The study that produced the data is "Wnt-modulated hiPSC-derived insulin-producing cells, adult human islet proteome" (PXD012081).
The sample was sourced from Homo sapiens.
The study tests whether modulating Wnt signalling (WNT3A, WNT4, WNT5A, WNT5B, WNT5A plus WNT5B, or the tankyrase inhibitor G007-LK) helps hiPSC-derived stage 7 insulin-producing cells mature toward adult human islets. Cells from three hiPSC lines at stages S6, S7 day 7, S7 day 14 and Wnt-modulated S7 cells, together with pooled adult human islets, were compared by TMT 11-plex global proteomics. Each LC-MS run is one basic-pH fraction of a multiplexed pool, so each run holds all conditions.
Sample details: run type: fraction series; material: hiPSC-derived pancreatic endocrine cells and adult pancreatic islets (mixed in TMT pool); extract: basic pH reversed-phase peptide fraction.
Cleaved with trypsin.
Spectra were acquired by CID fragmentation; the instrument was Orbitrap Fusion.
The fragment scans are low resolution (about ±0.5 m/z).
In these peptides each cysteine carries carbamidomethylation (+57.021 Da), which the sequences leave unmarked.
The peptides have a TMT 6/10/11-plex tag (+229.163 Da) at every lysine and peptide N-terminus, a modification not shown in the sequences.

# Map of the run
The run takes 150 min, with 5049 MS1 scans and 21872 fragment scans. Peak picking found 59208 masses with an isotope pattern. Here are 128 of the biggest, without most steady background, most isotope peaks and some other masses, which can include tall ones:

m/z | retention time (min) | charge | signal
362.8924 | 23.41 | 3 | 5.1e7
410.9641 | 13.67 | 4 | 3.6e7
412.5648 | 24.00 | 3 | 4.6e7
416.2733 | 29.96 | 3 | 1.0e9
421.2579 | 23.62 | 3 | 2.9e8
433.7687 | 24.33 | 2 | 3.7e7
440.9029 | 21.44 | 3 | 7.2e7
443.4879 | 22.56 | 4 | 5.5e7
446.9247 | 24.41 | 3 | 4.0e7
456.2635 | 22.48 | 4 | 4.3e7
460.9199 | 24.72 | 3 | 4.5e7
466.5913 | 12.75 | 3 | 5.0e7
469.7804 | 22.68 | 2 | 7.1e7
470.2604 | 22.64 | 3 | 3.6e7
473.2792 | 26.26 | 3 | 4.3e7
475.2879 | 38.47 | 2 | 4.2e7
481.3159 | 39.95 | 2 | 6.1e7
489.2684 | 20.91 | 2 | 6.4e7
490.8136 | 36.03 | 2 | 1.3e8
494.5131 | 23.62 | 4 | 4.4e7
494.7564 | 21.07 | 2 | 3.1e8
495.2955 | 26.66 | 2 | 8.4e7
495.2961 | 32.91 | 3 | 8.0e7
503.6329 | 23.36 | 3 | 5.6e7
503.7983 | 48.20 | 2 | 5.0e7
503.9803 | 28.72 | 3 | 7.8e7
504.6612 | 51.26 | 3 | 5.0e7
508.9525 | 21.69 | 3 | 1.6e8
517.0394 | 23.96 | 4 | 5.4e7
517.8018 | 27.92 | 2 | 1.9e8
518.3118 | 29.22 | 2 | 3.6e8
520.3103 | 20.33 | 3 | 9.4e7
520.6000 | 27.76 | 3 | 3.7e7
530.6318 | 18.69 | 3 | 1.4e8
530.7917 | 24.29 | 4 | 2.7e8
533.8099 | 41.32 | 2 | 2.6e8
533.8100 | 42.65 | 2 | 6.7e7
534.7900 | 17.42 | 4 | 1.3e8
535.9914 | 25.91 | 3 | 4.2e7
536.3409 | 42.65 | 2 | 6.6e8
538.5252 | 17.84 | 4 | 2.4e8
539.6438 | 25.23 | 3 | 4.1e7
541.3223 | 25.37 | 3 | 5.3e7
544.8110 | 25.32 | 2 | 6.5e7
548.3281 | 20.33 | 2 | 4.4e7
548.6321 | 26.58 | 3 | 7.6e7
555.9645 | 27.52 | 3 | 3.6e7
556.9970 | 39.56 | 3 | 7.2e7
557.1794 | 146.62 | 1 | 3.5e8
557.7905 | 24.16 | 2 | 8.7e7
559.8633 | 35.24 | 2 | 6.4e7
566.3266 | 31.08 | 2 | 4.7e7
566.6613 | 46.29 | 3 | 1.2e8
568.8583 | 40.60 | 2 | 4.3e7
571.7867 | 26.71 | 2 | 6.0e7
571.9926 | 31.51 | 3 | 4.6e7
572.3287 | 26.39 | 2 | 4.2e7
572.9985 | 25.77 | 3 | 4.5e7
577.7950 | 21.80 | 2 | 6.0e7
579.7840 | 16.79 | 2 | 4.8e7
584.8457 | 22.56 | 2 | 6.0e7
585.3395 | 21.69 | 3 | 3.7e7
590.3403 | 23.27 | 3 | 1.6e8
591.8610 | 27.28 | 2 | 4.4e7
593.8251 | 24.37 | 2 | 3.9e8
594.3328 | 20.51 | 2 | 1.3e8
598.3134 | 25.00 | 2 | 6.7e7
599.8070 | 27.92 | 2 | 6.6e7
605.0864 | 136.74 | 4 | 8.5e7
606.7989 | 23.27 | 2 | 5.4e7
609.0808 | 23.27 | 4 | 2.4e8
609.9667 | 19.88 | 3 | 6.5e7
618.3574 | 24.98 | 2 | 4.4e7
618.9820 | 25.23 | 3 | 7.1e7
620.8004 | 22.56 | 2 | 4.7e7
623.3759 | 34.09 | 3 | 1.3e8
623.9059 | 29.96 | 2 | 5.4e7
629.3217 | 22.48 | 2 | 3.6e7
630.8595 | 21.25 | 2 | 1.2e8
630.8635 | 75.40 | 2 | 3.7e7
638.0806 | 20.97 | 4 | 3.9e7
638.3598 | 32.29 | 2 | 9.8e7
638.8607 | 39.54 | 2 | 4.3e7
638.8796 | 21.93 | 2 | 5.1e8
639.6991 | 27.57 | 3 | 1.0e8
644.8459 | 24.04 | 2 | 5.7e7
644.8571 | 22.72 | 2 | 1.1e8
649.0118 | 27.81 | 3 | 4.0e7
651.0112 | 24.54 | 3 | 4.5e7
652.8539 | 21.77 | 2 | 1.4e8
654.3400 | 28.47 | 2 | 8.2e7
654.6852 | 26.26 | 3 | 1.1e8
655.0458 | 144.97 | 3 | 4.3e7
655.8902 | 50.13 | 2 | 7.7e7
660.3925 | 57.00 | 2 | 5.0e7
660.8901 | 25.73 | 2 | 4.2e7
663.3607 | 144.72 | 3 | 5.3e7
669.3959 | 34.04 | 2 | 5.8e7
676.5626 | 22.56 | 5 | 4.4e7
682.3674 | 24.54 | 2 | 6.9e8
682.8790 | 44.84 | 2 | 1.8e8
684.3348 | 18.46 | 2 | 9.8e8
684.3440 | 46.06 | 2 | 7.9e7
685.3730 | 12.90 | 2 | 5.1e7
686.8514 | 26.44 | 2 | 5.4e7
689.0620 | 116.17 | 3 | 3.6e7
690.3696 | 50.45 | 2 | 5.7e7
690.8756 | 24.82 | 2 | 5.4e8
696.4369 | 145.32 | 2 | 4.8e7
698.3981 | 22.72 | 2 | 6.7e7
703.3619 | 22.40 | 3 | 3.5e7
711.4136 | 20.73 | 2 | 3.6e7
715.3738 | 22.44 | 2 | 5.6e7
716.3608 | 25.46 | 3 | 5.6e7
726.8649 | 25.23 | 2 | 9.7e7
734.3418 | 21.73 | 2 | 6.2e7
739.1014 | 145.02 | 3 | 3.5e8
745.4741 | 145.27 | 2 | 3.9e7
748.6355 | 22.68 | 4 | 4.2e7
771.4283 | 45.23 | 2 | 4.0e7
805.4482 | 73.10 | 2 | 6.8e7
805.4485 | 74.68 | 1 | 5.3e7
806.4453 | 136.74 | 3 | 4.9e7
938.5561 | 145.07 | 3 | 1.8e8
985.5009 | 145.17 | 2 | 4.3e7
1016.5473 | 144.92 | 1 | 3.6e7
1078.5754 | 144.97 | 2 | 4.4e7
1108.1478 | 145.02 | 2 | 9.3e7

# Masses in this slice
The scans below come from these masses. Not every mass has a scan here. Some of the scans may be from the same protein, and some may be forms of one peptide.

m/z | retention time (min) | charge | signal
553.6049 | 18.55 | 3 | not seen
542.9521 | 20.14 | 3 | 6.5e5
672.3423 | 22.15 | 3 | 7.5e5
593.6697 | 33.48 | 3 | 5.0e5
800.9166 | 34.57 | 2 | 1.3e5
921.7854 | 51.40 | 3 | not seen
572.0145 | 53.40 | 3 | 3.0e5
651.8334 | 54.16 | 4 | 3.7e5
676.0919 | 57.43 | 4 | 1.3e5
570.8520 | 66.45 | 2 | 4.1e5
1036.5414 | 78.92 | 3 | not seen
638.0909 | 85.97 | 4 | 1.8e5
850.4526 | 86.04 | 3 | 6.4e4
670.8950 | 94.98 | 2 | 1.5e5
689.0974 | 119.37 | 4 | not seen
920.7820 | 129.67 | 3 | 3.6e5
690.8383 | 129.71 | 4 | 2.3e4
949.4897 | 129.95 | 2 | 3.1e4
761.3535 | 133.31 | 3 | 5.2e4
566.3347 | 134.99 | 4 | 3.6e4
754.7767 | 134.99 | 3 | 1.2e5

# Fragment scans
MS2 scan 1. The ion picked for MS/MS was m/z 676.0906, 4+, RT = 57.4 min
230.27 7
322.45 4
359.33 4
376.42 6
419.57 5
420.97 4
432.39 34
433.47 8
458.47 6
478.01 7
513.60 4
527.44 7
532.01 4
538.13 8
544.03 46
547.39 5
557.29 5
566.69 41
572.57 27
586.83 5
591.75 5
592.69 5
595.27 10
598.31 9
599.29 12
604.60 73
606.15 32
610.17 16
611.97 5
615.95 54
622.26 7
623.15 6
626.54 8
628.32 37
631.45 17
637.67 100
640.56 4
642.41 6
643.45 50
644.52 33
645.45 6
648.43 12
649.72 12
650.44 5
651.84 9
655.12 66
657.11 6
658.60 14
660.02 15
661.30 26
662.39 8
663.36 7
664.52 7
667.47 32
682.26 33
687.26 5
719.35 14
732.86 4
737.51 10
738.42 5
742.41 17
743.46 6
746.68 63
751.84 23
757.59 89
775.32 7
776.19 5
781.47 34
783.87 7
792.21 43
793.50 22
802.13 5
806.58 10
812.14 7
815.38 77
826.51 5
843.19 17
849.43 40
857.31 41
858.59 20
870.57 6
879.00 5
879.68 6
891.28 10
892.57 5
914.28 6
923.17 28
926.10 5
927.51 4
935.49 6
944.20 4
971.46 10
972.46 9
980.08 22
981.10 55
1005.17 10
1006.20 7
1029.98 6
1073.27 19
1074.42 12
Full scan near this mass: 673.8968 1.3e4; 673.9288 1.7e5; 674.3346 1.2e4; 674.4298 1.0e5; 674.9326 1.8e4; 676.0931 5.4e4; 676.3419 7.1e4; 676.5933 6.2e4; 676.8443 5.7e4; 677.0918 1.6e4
Peak annotations:
432.39,y3
547.39,y4
661.30,y5
792.21,y6
891.28,y7
682.26,y9^2+
746.68,y10^2+
815.38,y11^2+
544.03,y11^3+
879.68,y12^2+
923.17,y13^2+
615.95,y13^3+
1029.98,y15^2+
359.33,b1
643.45,b4
742.41,b5
857.31,b6
606.15,b9^2+
849.43,b11^2+
566.69,b11^3+
604.60,b12^3+
637.67,b13^3+
719.35,b15^3+
757.59,b16^3+
781.47,b17^3+
843.19,b18^3+
737.51,y10-H2O^2+
971.46,y14-H2O^2+
927.51,b7-NH3
433.47,y3 iso1
662.39,y5 iso1
743.46,b5 iso1
Candidate sequences: {"EVNAVDSEHEKNVMNDAWR": 0.99}

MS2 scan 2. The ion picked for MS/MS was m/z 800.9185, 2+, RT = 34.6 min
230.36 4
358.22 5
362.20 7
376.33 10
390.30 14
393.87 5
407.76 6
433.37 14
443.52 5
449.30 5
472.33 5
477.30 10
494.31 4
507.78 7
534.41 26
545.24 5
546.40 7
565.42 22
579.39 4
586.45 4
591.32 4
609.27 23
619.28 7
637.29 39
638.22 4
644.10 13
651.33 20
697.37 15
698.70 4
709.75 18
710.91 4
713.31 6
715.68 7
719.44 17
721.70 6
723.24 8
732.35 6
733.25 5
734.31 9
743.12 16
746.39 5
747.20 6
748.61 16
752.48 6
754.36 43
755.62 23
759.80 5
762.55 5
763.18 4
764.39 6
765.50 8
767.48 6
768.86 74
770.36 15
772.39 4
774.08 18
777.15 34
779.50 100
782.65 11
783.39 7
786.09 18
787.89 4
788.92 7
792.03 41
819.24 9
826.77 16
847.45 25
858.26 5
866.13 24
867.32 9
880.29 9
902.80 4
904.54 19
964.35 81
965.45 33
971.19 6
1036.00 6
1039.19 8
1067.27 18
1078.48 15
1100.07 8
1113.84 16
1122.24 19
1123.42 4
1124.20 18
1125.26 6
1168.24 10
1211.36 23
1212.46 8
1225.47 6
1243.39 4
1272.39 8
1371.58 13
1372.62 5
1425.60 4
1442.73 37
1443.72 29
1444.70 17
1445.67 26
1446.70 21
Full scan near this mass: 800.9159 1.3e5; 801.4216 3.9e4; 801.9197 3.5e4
Peak annotations:
376.33,y1
433.37,y2
534.41,y3
697.37,y4
754.36,y5
964.35,y7
1211.36,y9
390.30,b1
477.30,b2
637.29,b3
734.31,b4
847.45,b5
904.54,b6
1067.27,b7
1225.47,b9
358.22,y1-H2O
619.28,b3-H2O
362.20,a1
449.30,a2
609.27,a3
792.03,parent-H2O^2+
638.22,b3 iso1
965.45,y7 iso1
1212.46,y9 iso1
Candidate sequences: {"CSCPLGYTGK": 0.99}

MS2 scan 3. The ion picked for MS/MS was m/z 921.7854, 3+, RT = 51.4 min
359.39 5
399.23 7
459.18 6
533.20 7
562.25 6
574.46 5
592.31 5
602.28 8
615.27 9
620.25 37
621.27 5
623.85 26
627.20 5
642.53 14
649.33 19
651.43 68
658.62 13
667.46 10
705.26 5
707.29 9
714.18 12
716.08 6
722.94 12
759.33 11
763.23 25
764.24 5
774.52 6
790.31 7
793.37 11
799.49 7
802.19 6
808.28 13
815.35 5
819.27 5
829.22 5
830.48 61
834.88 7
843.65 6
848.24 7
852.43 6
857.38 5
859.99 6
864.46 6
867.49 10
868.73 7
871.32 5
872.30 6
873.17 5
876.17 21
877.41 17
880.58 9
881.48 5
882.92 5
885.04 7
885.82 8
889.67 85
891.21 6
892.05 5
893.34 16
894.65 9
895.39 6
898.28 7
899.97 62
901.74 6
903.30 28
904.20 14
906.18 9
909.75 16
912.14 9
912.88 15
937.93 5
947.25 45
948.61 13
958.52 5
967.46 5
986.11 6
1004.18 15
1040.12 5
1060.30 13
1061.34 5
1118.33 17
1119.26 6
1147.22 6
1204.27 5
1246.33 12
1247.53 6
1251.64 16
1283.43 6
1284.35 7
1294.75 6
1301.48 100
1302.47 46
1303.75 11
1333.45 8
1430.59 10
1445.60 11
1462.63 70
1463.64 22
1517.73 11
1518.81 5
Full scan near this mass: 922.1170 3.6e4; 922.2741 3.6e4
Peak annotations:
399.23,y3
562.25,y4
649.33,y5
763.23,y6
876.17,y7
947.25,y8
1060.30,y9
1301.48,y12
651.43,y12^2+
1430.59,y13
1517.73,y14
759.33,y14^2+
880.58,y16^2+
967.46,y18^2+
533.20,b3
620.25,b4
830.48,b6
1118.33,b9
1246.33,b10
623.85,b10^2+
1333.45,b11
1462.63,b12
852.43,b15^2+
1251.64,b22^2+
722.94,b12-H2O^2+
899.97,b16-H2O^2+
621.27,b4 iso1
764.24,y6 iso1
1061.34,y9 iso1
1119.26,b9 iso1
1247.53,b10 iso1
1302.47,y12 iso1
1463.64,b12 iso1
1518.81,y14 iso1
Candidate sequences: {"ESSSPLSSNQSEPGSIALNSYHSR": 0.99}

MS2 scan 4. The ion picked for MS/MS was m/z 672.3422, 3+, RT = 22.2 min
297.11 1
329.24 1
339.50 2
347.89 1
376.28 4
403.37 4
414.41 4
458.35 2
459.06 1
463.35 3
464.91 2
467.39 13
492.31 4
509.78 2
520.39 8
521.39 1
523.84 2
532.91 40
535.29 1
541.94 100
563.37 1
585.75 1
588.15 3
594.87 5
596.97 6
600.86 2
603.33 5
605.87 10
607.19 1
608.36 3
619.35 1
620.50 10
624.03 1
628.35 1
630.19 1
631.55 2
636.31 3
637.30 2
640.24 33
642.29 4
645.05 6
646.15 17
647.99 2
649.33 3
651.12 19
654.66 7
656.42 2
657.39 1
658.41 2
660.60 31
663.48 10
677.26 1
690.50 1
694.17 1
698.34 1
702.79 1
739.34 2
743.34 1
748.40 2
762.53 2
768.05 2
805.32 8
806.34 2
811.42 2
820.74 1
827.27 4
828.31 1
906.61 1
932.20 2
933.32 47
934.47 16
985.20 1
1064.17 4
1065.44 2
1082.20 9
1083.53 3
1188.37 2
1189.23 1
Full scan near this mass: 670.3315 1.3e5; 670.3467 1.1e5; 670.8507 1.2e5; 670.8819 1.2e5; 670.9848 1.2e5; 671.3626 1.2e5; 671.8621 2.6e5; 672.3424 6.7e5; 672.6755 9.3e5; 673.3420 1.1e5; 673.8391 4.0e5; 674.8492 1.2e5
Peak annotations:
376.28,y1
463.35,y2
520.39,y3
827.27,y5
1082.20,y8
541.94,y8^2+
605.87,y9^2+
492.31,b2
620.50,b3
805.32,b5
933.32,b6
467.39,b6^2+
594.87,b9^2+
532.91,y8-H2O^2+
739.34,b11-H2O^2+
521.39,y3 iso1
806.34,b5 iso1
828.31,y5 iso1
934.47,b6 iso1
Candidate sequences: {"VYQGQQPGTCM(ox)GSK": 0.99}

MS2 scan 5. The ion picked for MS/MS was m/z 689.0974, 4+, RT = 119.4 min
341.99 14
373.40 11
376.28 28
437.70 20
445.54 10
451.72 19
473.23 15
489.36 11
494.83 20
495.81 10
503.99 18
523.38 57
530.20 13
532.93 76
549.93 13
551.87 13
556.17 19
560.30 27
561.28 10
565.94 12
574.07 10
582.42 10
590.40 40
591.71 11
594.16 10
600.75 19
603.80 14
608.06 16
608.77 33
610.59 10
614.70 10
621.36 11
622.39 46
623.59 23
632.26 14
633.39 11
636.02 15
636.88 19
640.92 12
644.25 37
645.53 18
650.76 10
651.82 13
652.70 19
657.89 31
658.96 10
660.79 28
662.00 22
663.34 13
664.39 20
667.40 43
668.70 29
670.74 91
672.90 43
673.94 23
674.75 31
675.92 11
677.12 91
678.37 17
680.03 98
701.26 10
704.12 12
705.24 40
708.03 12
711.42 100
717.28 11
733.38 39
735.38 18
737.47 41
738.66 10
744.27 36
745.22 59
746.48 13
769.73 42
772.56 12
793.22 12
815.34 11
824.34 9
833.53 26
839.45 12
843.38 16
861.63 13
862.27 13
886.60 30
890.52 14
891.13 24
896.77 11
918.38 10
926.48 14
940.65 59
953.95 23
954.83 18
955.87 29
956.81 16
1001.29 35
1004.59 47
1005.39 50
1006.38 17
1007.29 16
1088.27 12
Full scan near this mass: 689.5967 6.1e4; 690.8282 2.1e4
Peak annotations:
376.28,y1
523.38,y2
622.39,y3
737.47,y4
677.12,y9^2+
733.38,y10^2+
833.53,y12^2+
891.13,y13^2+
1005.39,y15^2+
530.20,b2
644.25,b3
745.22,b4
769.73,b11^2+
843.38,b12^2+
940.65,b14^2+
711.42,b16^3+
738.66,y4 iso1
Candidate sequences: {"WNNTPMDEALHFGHHDVFK": 0.99}

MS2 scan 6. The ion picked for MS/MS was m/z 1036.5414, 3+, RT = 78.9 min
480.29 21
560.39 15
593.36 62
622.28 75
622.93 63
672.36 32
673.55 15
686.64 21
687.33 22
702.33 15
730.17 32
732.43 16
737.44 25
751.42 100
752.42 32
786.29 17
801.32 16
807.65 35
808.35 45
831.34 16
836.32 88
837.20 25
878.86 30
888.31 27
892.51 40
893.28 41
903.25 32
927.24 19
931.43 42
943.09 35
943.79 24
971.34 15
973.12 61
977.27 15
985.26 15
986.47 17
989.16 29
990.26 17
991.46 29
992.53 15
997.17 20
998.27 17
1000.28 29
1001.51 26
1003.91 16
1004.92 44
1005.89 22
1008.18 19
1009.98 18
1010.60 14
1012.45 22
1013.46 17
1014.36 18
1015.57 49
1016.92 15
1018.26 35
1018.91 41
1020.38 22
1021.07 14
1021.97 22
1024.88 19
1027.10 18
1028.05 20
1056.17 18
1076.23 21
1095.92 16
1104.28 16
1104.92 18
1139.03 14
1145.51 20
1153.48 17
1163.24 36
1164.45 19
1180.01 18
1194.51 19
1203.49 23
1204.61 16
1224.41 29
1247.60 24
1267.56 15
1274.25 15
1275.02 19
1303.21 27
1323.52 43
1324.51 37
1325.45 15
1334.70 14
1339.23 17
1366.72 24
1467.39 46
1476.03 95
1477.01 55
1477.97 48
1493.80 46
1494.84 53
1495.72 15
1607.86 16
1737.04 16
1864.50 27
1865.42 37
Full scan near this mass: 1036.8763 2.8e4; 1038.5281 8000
Peak annotations:
702.33,y7
801.32,y8
888.31,y9
1323.52,y13
1493.80,y15
1247.60,y22^2+
672.36,b4
622.28,b7^2+
751.42,b9^2+
808.35,b10^2+
836.32,b11^2+
893.28,b12^2+
973.12,b13^2+
1016.92,b14^2+
1203.49,b18^2+
1267.56,b19^2+
1303.21,b20^2+
1467.39,b24^2+
1012.45,b5-NH3
673.55,b4 iso1
1013.46,b5-NH3 iso1
1324.51,y13 iso1
1494.84,y15 iso1
Candidate sequences: {"EQQGKVDEEIGLCSSTSVQAASGIR": 0.99}

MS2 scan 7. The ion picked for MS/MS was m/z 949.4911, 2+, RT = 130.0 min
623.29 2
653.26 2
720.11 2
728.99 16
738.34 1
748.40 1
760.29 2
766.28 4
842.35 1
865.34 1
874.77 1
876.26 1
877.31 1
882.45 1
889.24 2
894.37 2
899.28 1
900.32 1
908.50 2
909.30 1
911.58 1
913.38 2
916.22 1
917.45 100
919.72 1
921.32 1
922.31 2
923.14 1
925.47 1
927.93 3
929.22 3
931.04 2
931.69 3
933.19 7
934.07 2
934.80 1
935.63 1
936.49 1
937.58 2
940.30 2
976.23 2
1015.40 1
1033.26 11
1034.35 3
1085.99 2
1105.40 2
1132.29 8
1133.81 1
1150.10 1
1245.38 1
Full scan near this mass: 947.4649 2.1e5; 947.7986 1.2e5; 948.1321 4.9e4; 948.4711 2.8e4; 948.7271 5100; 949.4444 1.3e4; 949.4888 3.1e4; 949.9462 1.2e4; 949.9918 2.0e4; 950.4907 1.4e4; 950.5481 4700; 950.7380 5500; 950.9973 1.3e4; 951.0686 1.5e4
Peak annotations: no ion series assigned
Candidate sequences: {"GGLM(ox)QCEELIAYLR": 0.60, "YLDQIGNMTSSQRR": 0.05, "another sequence or form": 0.35}
More than one peptide fits the precursor and some of the fragments.

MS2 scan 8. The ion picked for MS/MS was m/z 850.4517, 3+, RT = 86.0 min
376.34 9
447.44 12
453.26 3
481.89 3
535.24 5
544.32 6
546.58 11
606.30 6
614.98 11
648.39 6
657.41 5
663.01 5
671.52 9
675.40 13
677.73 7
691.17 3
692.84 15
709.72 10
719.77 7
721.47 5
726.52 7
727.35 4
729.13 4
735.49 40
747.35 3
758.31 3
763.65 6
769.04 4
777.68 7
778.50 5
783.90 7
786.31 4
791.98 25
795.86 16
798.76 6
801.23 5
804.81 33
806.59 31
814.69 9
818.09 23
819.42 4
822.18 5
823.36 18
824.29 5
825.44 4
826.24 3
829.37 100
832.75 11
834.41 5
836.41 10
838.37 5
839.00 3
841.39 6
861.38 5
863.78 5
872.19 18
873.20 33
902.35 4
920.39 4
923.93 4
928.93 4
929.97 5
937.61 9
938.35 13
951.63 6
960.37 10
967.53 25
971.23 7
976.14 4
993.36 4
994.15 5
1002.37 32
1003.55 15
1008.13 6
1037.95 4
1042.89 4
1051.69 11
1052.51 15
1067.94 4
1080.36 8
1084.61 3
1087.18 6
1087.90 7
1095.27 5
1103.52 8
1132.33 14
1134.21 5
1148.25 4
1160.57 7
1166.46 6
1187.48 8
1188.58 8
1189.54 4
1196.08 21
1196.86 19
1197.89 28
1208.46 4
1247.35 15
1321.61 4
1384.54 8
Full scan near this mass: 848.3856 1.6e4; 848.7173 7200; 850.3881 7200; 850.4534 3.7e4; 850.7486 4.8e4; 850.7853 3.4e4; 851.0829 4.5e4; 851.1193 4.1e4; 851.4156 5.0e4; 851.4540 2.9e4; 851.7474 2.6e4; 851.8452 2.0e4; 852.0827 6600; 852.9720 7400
Peak annotations:
376.34,y1
447.44,y2
546.58,y3
675.40,y4
804.81,y5
967.53,y6
544.32,b3
806.59,b5
614.98,b8^2+
671.52,b9^2+
735.49,b10^2+
791.98,b11^2+
938.35,b13^2+
1002.37,b14^2+
1052.51,b15^2+
Candidate sequences: {"NAEFDRHEIQIYEEVAK": 0.99}

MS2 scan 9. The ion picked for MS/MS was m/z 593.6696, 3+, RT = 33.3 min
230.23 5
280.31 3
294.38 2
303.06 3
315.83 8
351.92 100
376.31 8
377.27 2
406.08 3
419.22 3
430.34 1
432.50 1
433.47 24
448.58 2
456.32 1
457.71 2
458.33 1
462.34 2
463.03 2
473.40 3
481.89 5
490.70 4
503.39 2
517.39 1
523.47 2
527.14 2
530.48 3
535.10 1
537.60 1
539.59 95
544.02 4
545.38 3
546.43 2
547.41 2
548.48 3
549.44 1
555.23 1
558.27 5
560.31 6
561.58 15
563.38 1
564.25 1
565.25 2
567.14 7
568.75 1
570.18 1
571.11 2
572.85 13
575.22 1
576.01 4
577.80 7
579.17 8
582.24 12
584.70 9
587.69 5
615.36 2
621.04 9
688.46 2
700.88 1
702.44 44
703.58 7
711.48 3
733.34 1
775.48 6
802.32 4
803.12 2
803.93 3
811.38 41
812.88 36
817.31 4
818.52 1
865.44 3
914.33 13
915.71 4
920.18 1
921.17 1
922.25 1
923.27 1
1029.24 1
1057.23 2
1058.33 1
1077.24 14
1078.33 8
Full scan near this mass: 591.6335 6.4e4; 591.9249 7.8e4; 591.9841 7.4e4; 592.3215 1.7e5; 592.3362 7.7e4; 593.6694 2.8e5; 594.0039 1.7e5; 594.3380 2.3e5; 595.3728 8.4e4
Peak annotations:
376.31,y1
817.31,y4
914.33,y5
457.71,y5^2+
294.38,b1^2+
865.44,b3
433.47,b3^2+
481.89,b4^2+
621.04,b6^2+
351.92,b2^2+ or y3^2+
702.44,y3 or b2
377.27,y1 iso1
Candidate sequences: {"KDYPDYYK": 0.99}

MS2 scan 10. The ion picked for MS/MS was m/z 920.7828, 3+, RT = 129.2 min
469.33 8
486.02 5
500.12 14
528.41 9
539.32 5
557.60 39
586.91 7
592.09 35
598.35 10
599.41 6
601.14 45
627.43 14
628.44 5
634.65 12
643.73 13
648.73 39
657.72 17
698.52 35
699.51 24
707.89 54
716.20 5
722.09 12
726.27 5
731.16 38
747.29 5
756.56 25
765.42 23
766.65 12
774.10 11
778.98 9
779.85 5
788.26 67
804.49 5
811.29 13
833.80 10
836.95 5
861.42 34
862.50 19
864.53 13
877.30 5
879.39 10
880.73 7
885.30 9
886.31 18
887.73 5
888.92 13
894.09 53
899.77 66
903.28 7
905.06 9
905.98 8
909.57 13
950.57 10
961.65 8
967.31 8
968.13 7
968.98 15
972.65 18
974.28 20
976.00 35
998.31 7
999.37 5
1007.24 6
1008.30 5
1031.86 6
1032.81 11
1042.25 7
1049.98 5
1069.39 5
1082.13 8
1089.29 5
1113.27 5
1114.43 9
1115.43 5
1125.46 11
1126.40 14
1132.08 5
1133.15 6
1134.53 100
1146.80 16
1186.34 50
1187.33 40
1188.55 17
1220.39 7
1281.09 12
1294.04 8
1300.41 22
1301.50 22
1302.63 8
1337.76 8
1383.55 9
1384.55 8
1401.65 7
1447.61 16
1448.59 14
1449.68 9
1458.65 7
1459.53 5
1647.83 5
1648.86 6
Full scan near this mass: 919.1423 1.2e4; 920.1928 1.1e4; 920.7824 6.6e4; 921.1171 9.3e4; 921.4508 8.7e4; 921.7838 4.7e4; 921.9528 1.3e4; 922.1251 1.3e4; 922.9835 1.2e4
Peak annotations:
598.35,y4
811.29,y6
974.28,y7
1089.29,y8
1186.34,y9
1300.41,y10
1447.61,y11
950.57,y15^2+
1031.86,y16^2+
627.43,b4
698.52,b5
861.42,b6
998.31,b7
1113.27,b8
557.60,b8^2+
601.14,b9^2+
657.72,b10^2+
731.16,b11^2+
788.26,b12^2+
894.09,b14^2+
1032.81,b16^2+
1082.13,b17^2+
1146.80,b18^2+
500.12,a3 or b7^2+
628.44,b4 iso1
862.50,b6 iso1
999.37,b7 iso1
1187.33,y9 iso1
1301.50,y10 iso1
1448.59,y11 iso1
Candidate sequences: {"ANIVAYHDSIM(ox)NPDYNVEFFR": 0.99}

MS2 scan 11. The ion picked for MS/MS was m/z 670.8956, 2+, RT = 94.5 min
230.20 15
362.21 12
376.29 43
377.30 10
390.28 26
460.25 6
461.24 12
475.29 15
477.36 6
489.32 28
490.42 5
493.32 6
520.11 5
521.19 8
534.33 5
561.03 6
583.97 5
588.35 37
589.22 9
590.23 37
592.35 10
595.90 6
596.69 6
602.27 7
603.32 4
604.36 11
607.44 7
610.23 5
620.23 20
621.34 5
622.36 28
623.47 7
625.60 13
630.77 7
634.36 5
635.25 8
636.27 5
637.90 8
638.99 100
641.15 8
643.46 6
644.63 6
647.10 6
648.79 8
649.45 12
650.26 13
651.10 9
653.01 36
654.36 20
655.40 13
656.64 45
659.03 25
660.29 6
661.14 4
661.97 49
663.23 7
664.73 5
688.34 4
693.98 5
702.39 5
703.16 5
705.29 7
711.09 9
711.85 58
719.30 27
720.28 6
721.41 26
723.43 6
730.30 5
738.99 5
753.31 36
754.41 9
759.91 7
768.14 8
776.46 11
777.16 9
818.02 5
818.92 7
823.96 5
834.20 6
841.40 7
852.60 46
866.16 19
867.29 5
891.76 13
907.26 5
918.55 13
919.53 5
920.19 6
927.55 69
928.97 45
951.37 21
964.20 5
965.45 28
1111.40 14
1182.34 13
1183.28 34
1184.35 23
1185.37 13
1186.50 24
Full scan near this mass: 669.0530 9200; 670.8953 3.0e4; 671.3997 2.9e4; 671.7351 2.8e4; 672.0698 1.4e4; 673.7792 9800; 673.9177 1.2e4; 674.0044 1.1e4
Peak annotations:
376.29,y1
475.29,y2
622.36,y3
753.31,y4
852.60,y5
951.37,y6
390.28,b1
489.32,b2
588.35,b3
719.30,b4
965.45,b6
604.36,y3-H2O
362.21,a1
461.24,a2
661.97,parent-H2O^2+
377.30,y1 iso1
490.42,b2 iso1
589.22,b3 iso1
623.47,y3 iso1
720.28,b4 iso1
754.41,y4 iso1
Candidate sequences: {"CVVMFVK": 0.99}

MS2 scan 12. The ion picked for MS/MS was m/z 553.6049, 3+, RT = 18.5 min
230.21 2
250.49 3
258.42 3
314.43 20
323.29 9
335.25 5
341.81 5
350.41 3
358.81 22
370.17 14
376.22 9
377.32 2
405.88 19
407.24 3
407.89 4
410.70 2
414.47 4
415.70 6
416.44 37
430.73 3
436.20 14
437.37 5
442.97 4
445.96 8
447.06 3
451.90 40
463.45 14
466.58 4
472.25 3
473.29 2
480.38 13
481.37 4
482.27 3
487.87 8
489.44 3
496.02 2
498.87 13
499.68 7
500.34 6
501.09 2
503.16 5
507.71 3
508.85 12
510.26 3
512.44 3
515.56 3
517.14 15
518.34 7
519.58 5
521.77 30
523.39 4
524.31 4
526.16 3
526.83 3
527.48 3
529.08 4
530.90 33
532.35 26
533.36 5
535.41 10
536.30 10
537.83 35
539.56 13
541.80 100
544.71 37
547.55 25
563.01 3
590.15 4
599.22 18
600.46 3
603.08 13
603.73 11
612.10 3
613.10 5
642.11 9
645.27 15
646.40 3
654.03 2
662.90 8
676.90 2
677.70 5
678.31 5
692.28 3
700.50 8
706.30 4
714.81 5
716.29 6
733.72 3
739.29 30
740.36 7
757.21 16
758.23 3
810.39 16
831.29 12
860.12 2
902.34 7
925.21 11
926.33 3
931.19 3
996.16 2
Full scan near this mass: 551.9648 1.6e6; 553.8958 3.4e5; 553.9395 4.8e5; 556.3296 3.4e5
Peak annotations:
436.20,y3
599.22,y4
757.21,y6
517.14,b3
645.27,b4
323.29,b4^2+
716.29,b5
358.81,b5^2+
831.29,b6
416.44,b6^2+
902.34,b7
451.90,b7^2+
480.38,b8^2+
530.90,b9^2+
370.17,y6-H2O^2+
521.77,b9-H2O^2+
662.90,b11^2+ or y12-H2O^2+
547.55,parent-H2O^3+
437.37,y3 iso1
518.34,b3 iso1
646.40,b4 iso1
758.23,y6 iso1
Candidate sequences: {"SVTQADAGTYTCR": 0.99}

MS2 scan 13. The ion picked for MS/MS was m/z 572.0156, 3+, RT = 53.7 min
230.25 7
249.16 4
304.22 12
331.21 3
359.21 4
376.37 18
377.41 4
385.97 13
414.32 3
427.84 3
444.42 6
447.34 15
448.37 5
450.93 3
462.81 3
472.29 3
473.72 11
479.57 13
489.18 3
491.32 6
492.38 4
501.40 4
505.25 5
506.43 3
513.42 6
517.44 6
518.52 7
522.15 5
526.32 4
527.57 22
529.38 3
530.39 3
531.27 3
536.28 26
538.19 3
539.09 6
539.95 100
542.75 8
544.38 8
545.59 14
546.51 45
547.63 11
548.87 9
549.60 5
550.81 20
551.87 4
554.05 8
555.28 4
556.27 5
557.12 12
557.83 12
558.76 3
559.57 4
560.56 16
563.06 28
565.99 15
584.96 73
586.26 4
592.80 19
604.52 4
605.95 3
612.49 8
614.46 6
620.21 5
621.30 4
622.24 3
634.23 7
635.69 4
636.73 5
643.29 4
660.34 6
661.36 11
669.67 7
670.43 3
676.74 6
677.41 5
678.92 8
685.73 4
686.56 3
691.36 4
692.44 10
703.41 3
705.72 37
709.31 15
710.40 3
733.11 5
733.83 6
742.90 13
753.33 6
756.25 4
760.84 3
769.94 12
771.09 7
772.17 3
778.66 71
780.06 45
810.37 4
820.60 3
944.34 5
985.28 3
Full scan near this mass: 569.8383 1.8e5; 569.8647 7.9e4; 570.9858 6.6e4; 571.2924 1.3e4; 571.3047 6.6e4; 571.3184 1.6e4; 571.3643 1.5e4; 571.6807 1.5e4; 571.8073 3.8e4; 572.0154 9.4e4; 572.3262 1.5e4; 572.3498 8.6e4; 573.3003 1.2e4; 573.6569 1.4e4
Peak annotations:
376.37,y1
447.34,y2
546.51,y3
661.36,y4
550.81,y8^2+
692.44,y11^2+
501.40,b3
614.46,b4
385.97,b5^2+
527.57,b8^2+
584.96,b9^2+
377.41,y1 iso1
448.37,y2 iso1
547.63,y3 iso1
Candidate sequences: {"TLGIRGPEDVAK": 0.99}

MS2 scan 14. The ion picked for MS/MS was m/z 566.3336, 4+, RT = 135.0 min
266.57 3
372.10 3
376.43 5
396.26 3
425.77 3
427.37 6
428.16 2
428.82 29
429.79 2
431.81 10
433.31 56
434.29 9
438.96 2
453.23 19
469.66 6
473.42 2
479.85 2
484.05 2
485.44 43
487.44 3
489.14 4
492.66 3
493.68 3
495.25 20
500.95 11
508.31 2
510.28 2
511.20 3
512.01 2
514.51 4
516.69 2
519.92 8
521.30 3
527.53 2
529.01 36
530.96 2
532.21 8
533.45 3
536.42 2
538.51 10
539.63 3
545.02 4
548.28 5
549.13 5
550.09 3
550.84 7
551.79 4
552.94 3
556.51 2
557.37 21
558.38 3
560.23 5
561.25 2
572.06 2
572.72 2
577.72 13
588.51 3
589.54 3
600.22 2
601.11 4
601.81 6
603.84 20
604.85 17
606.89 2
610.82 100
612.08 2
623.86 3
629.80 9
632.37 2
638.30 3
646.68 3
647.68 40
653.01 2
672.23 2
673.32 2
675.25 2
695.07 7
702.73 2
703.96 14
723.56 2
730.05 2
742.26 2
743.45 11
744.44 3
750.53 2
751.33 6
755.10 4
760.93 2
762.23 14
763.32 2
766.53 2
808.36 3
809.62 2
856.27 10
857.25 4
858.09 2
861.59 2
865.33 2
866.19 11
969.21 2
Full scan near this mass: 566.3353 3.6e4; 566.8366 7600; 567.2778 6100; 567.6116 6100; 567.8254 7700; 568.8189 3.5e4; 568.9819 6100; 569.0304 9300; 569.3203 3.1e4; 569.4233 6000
Peak annotations:
433.31,y2
532.21,y3
762.23,y5
603.84,y7^2+
647.68,y8^2+
703.96,y9^2+
672.23,b4
743.45,b5
856.27,b6
428.82,b6^2+
485.44,b7^2+
529.01,b8^2+
866.19,b12^2+
519.92,b8-H2O^2+
434.29,y2 iso1
763.32,y5 iso1
857.25,b6 iso1
Candidate sequences: {"AELEALLSSKDDVGK": 0.99}

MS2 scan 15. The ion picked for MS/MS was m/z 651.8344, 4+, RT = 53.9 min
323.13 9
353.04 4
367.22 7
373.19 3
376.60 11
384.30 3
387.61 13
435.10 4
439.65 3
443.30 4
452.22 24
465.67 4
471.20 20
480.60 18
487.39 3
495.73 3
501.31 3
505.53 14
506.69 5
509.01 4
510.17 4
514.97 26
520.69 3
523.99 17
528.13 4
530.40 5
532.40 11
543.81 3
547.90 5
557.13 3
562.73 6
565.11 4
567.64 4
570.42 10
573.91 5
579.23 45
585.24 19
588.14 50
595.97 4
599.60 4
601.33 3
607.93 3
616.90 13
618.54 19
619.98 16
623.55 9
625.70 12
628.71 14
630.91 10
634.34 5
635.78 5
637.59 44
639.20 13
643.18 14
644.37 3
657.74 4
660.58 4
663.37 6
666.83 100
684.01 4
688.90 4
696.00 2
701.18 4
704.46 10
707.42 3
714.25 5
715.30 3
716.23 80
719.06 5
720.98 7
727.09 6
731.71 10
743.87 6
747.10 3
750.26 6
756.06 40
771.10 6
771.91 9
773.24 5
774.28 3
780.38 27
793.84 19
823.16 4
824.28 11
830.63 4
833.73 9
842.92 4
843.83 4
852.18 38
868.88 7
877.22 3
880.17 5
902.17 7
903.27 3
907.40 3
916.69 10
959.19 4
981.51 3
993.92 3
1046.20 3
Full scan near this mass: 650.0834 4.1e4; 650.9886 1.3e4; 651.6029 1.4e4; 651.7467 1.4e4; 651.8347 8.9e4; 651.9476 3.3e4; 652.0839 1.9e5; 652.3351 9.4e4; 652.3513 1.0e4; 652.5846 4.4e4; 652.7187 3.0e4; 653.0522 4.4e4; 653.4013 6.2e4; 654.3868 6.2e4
Peak annotations:
505.53,y2
618.54,y3
731.71,y4
666.83,y9^2+
716.23,y10^2+
780.38,y11^2+
852.18,y13^2+
916.69,y14^2+
367.22,b1
530.40,b2
523.99,b7^2+
588.14,b8^2+
637.59,b9^2+
833.73,b12^2+
506.69,y2 iso1
Candidate sequences: {"HYNEEGSQVYNDAHILEK": 0.99}

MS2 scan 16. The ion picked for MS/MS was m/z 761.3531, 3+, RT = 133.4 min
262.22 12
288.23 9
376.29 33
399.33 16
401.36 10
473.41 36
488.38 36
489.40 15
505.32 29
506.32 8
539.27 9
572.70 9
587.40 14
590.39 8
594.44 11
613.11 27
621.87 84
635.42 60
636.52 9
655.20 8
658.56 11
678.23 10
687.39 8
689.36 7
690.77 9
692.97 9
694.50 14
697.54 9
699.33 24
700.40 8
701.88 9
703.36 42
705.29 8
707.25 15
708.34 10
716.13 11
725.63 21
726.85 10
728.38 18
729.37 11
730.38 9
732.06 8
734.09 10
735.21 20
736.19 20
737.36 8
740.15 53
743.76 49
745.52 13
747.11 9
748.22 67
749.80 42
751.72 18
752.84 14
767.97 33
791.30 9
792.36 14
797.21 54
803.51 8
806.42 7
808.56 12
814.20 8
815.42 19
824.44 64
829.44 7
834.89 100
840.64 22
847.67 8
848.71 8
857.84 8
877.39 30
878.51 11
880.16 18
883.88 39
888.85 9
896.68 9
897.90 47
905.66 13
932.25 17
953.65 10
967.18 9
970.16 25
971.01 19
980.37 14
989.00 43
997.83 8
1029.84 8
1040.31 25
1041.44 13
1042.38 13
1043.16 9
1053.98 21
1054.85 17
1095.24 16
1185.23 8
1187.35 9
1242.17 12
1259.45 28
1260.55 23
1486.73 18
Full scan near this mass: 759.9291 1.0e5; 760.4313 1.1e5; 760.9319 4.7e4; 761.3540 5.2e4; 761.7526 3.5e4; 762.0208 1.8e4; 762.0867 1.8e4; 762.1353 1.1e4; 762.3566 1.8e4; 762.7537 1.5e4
Peak annotations:
288.23,y2
401.36,y3
488.38,y4
635.42,y5
748.22,y6
877.39,y7
1040.31,y8
1187.35,y9
594.44,y9^2+
658.56,y10^2+
701.88,y11^2+
678.23,b3
880.16,b5
967.18,b6
1095.24,b7
621.87,b8^2+
703.36,b9^2+
767.97,b10^2+
824.44,b11^2+
897.90,b12^2+
997.83,b14^2+
747.11,b4-H2O
815.42,b11-H2O^2+
989.00,b14-H2O^2+
489.40,y4 iso1
636.52,y5 iso1
878.51,y7 iso1
1041.44,y8 iso1
Candidate sequences: {"CQCSDSQM(ox)YEIFSIIR": 0.90}

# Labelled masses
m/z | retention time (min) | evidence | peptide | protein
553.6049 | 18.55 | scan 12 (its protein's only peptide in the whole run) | SVTQADAGTYTCR | KIRREL1 (rests on one peptide)
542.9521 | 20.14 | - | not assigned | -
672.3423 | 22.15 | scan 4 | VYQGQQPGTCM(ox)GSK | MUTYH
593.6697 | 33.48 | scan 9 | KDYPDYYK | PBRM1
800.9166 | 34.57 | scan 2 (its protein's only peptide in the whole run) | CSCPLGYTGK | NOTCH2 (rests on one peptide)
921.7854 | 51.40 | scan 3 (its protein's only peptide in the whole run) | ESSSPLSSNQSEPGSIALNSYHSR | IFNGR1 (rests on one peptide)
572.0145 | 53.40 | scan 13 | TLGIRGPEDVAK | IARS1
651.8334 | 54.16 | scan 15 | HYNEEGSQVYNDAHILEK | PBRM1
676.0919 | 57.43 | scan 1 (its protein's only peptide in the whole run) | EVNAVDSEHEKNVMNDAWR | IDE (rests on one peptide)
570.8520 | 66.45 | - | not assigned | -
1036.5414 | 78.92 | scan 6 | EQQGKVDEEIGLCSSTSVQAASGIR | LRBA
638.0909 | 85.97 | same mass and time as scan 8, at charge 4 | NAEFDRHEIQIYEEVAK | PALS2
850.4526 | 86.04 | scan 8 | NAEFDRHEIQIYEEVAK | PALS2
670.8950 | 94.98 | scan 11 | CVVMFVK | PBRM1
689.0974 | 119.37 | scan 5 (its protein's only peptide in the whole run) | WNNTPMDEALHFGHHDVFK | GLS (rests on one peptide)
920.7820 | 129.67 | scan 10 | ANIVAYHDSIM(ox)NPDYNVEFFR | UBA2
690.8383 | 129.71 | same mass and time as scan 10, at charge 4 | ANIVAYHDSIM(ox)NPDYNVEFFR | UBA2
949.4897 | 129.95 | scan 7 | GGLM(ox)QCEELIAYLR (uncertain) | ITGAV, if the peptide is right
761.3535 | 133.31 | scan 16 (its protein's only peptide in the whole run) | CQCSDSQM(ox)YEIFSIIR | DPYSL4 (rests on one peptide)
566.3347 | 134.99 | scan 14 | AELEALLSSKDDVGK | MYH14
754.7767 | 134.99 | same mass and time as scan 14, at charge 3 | AELEALLSSKDDVGK | MYH14

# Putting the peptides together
- Scans 9, 11 and 15: 3 peptides of Protein polybromo-1 (PBRM1, Q86U86). These scans cover residues 553-560, 599-616 and 1035-1041 of its 1689 residues.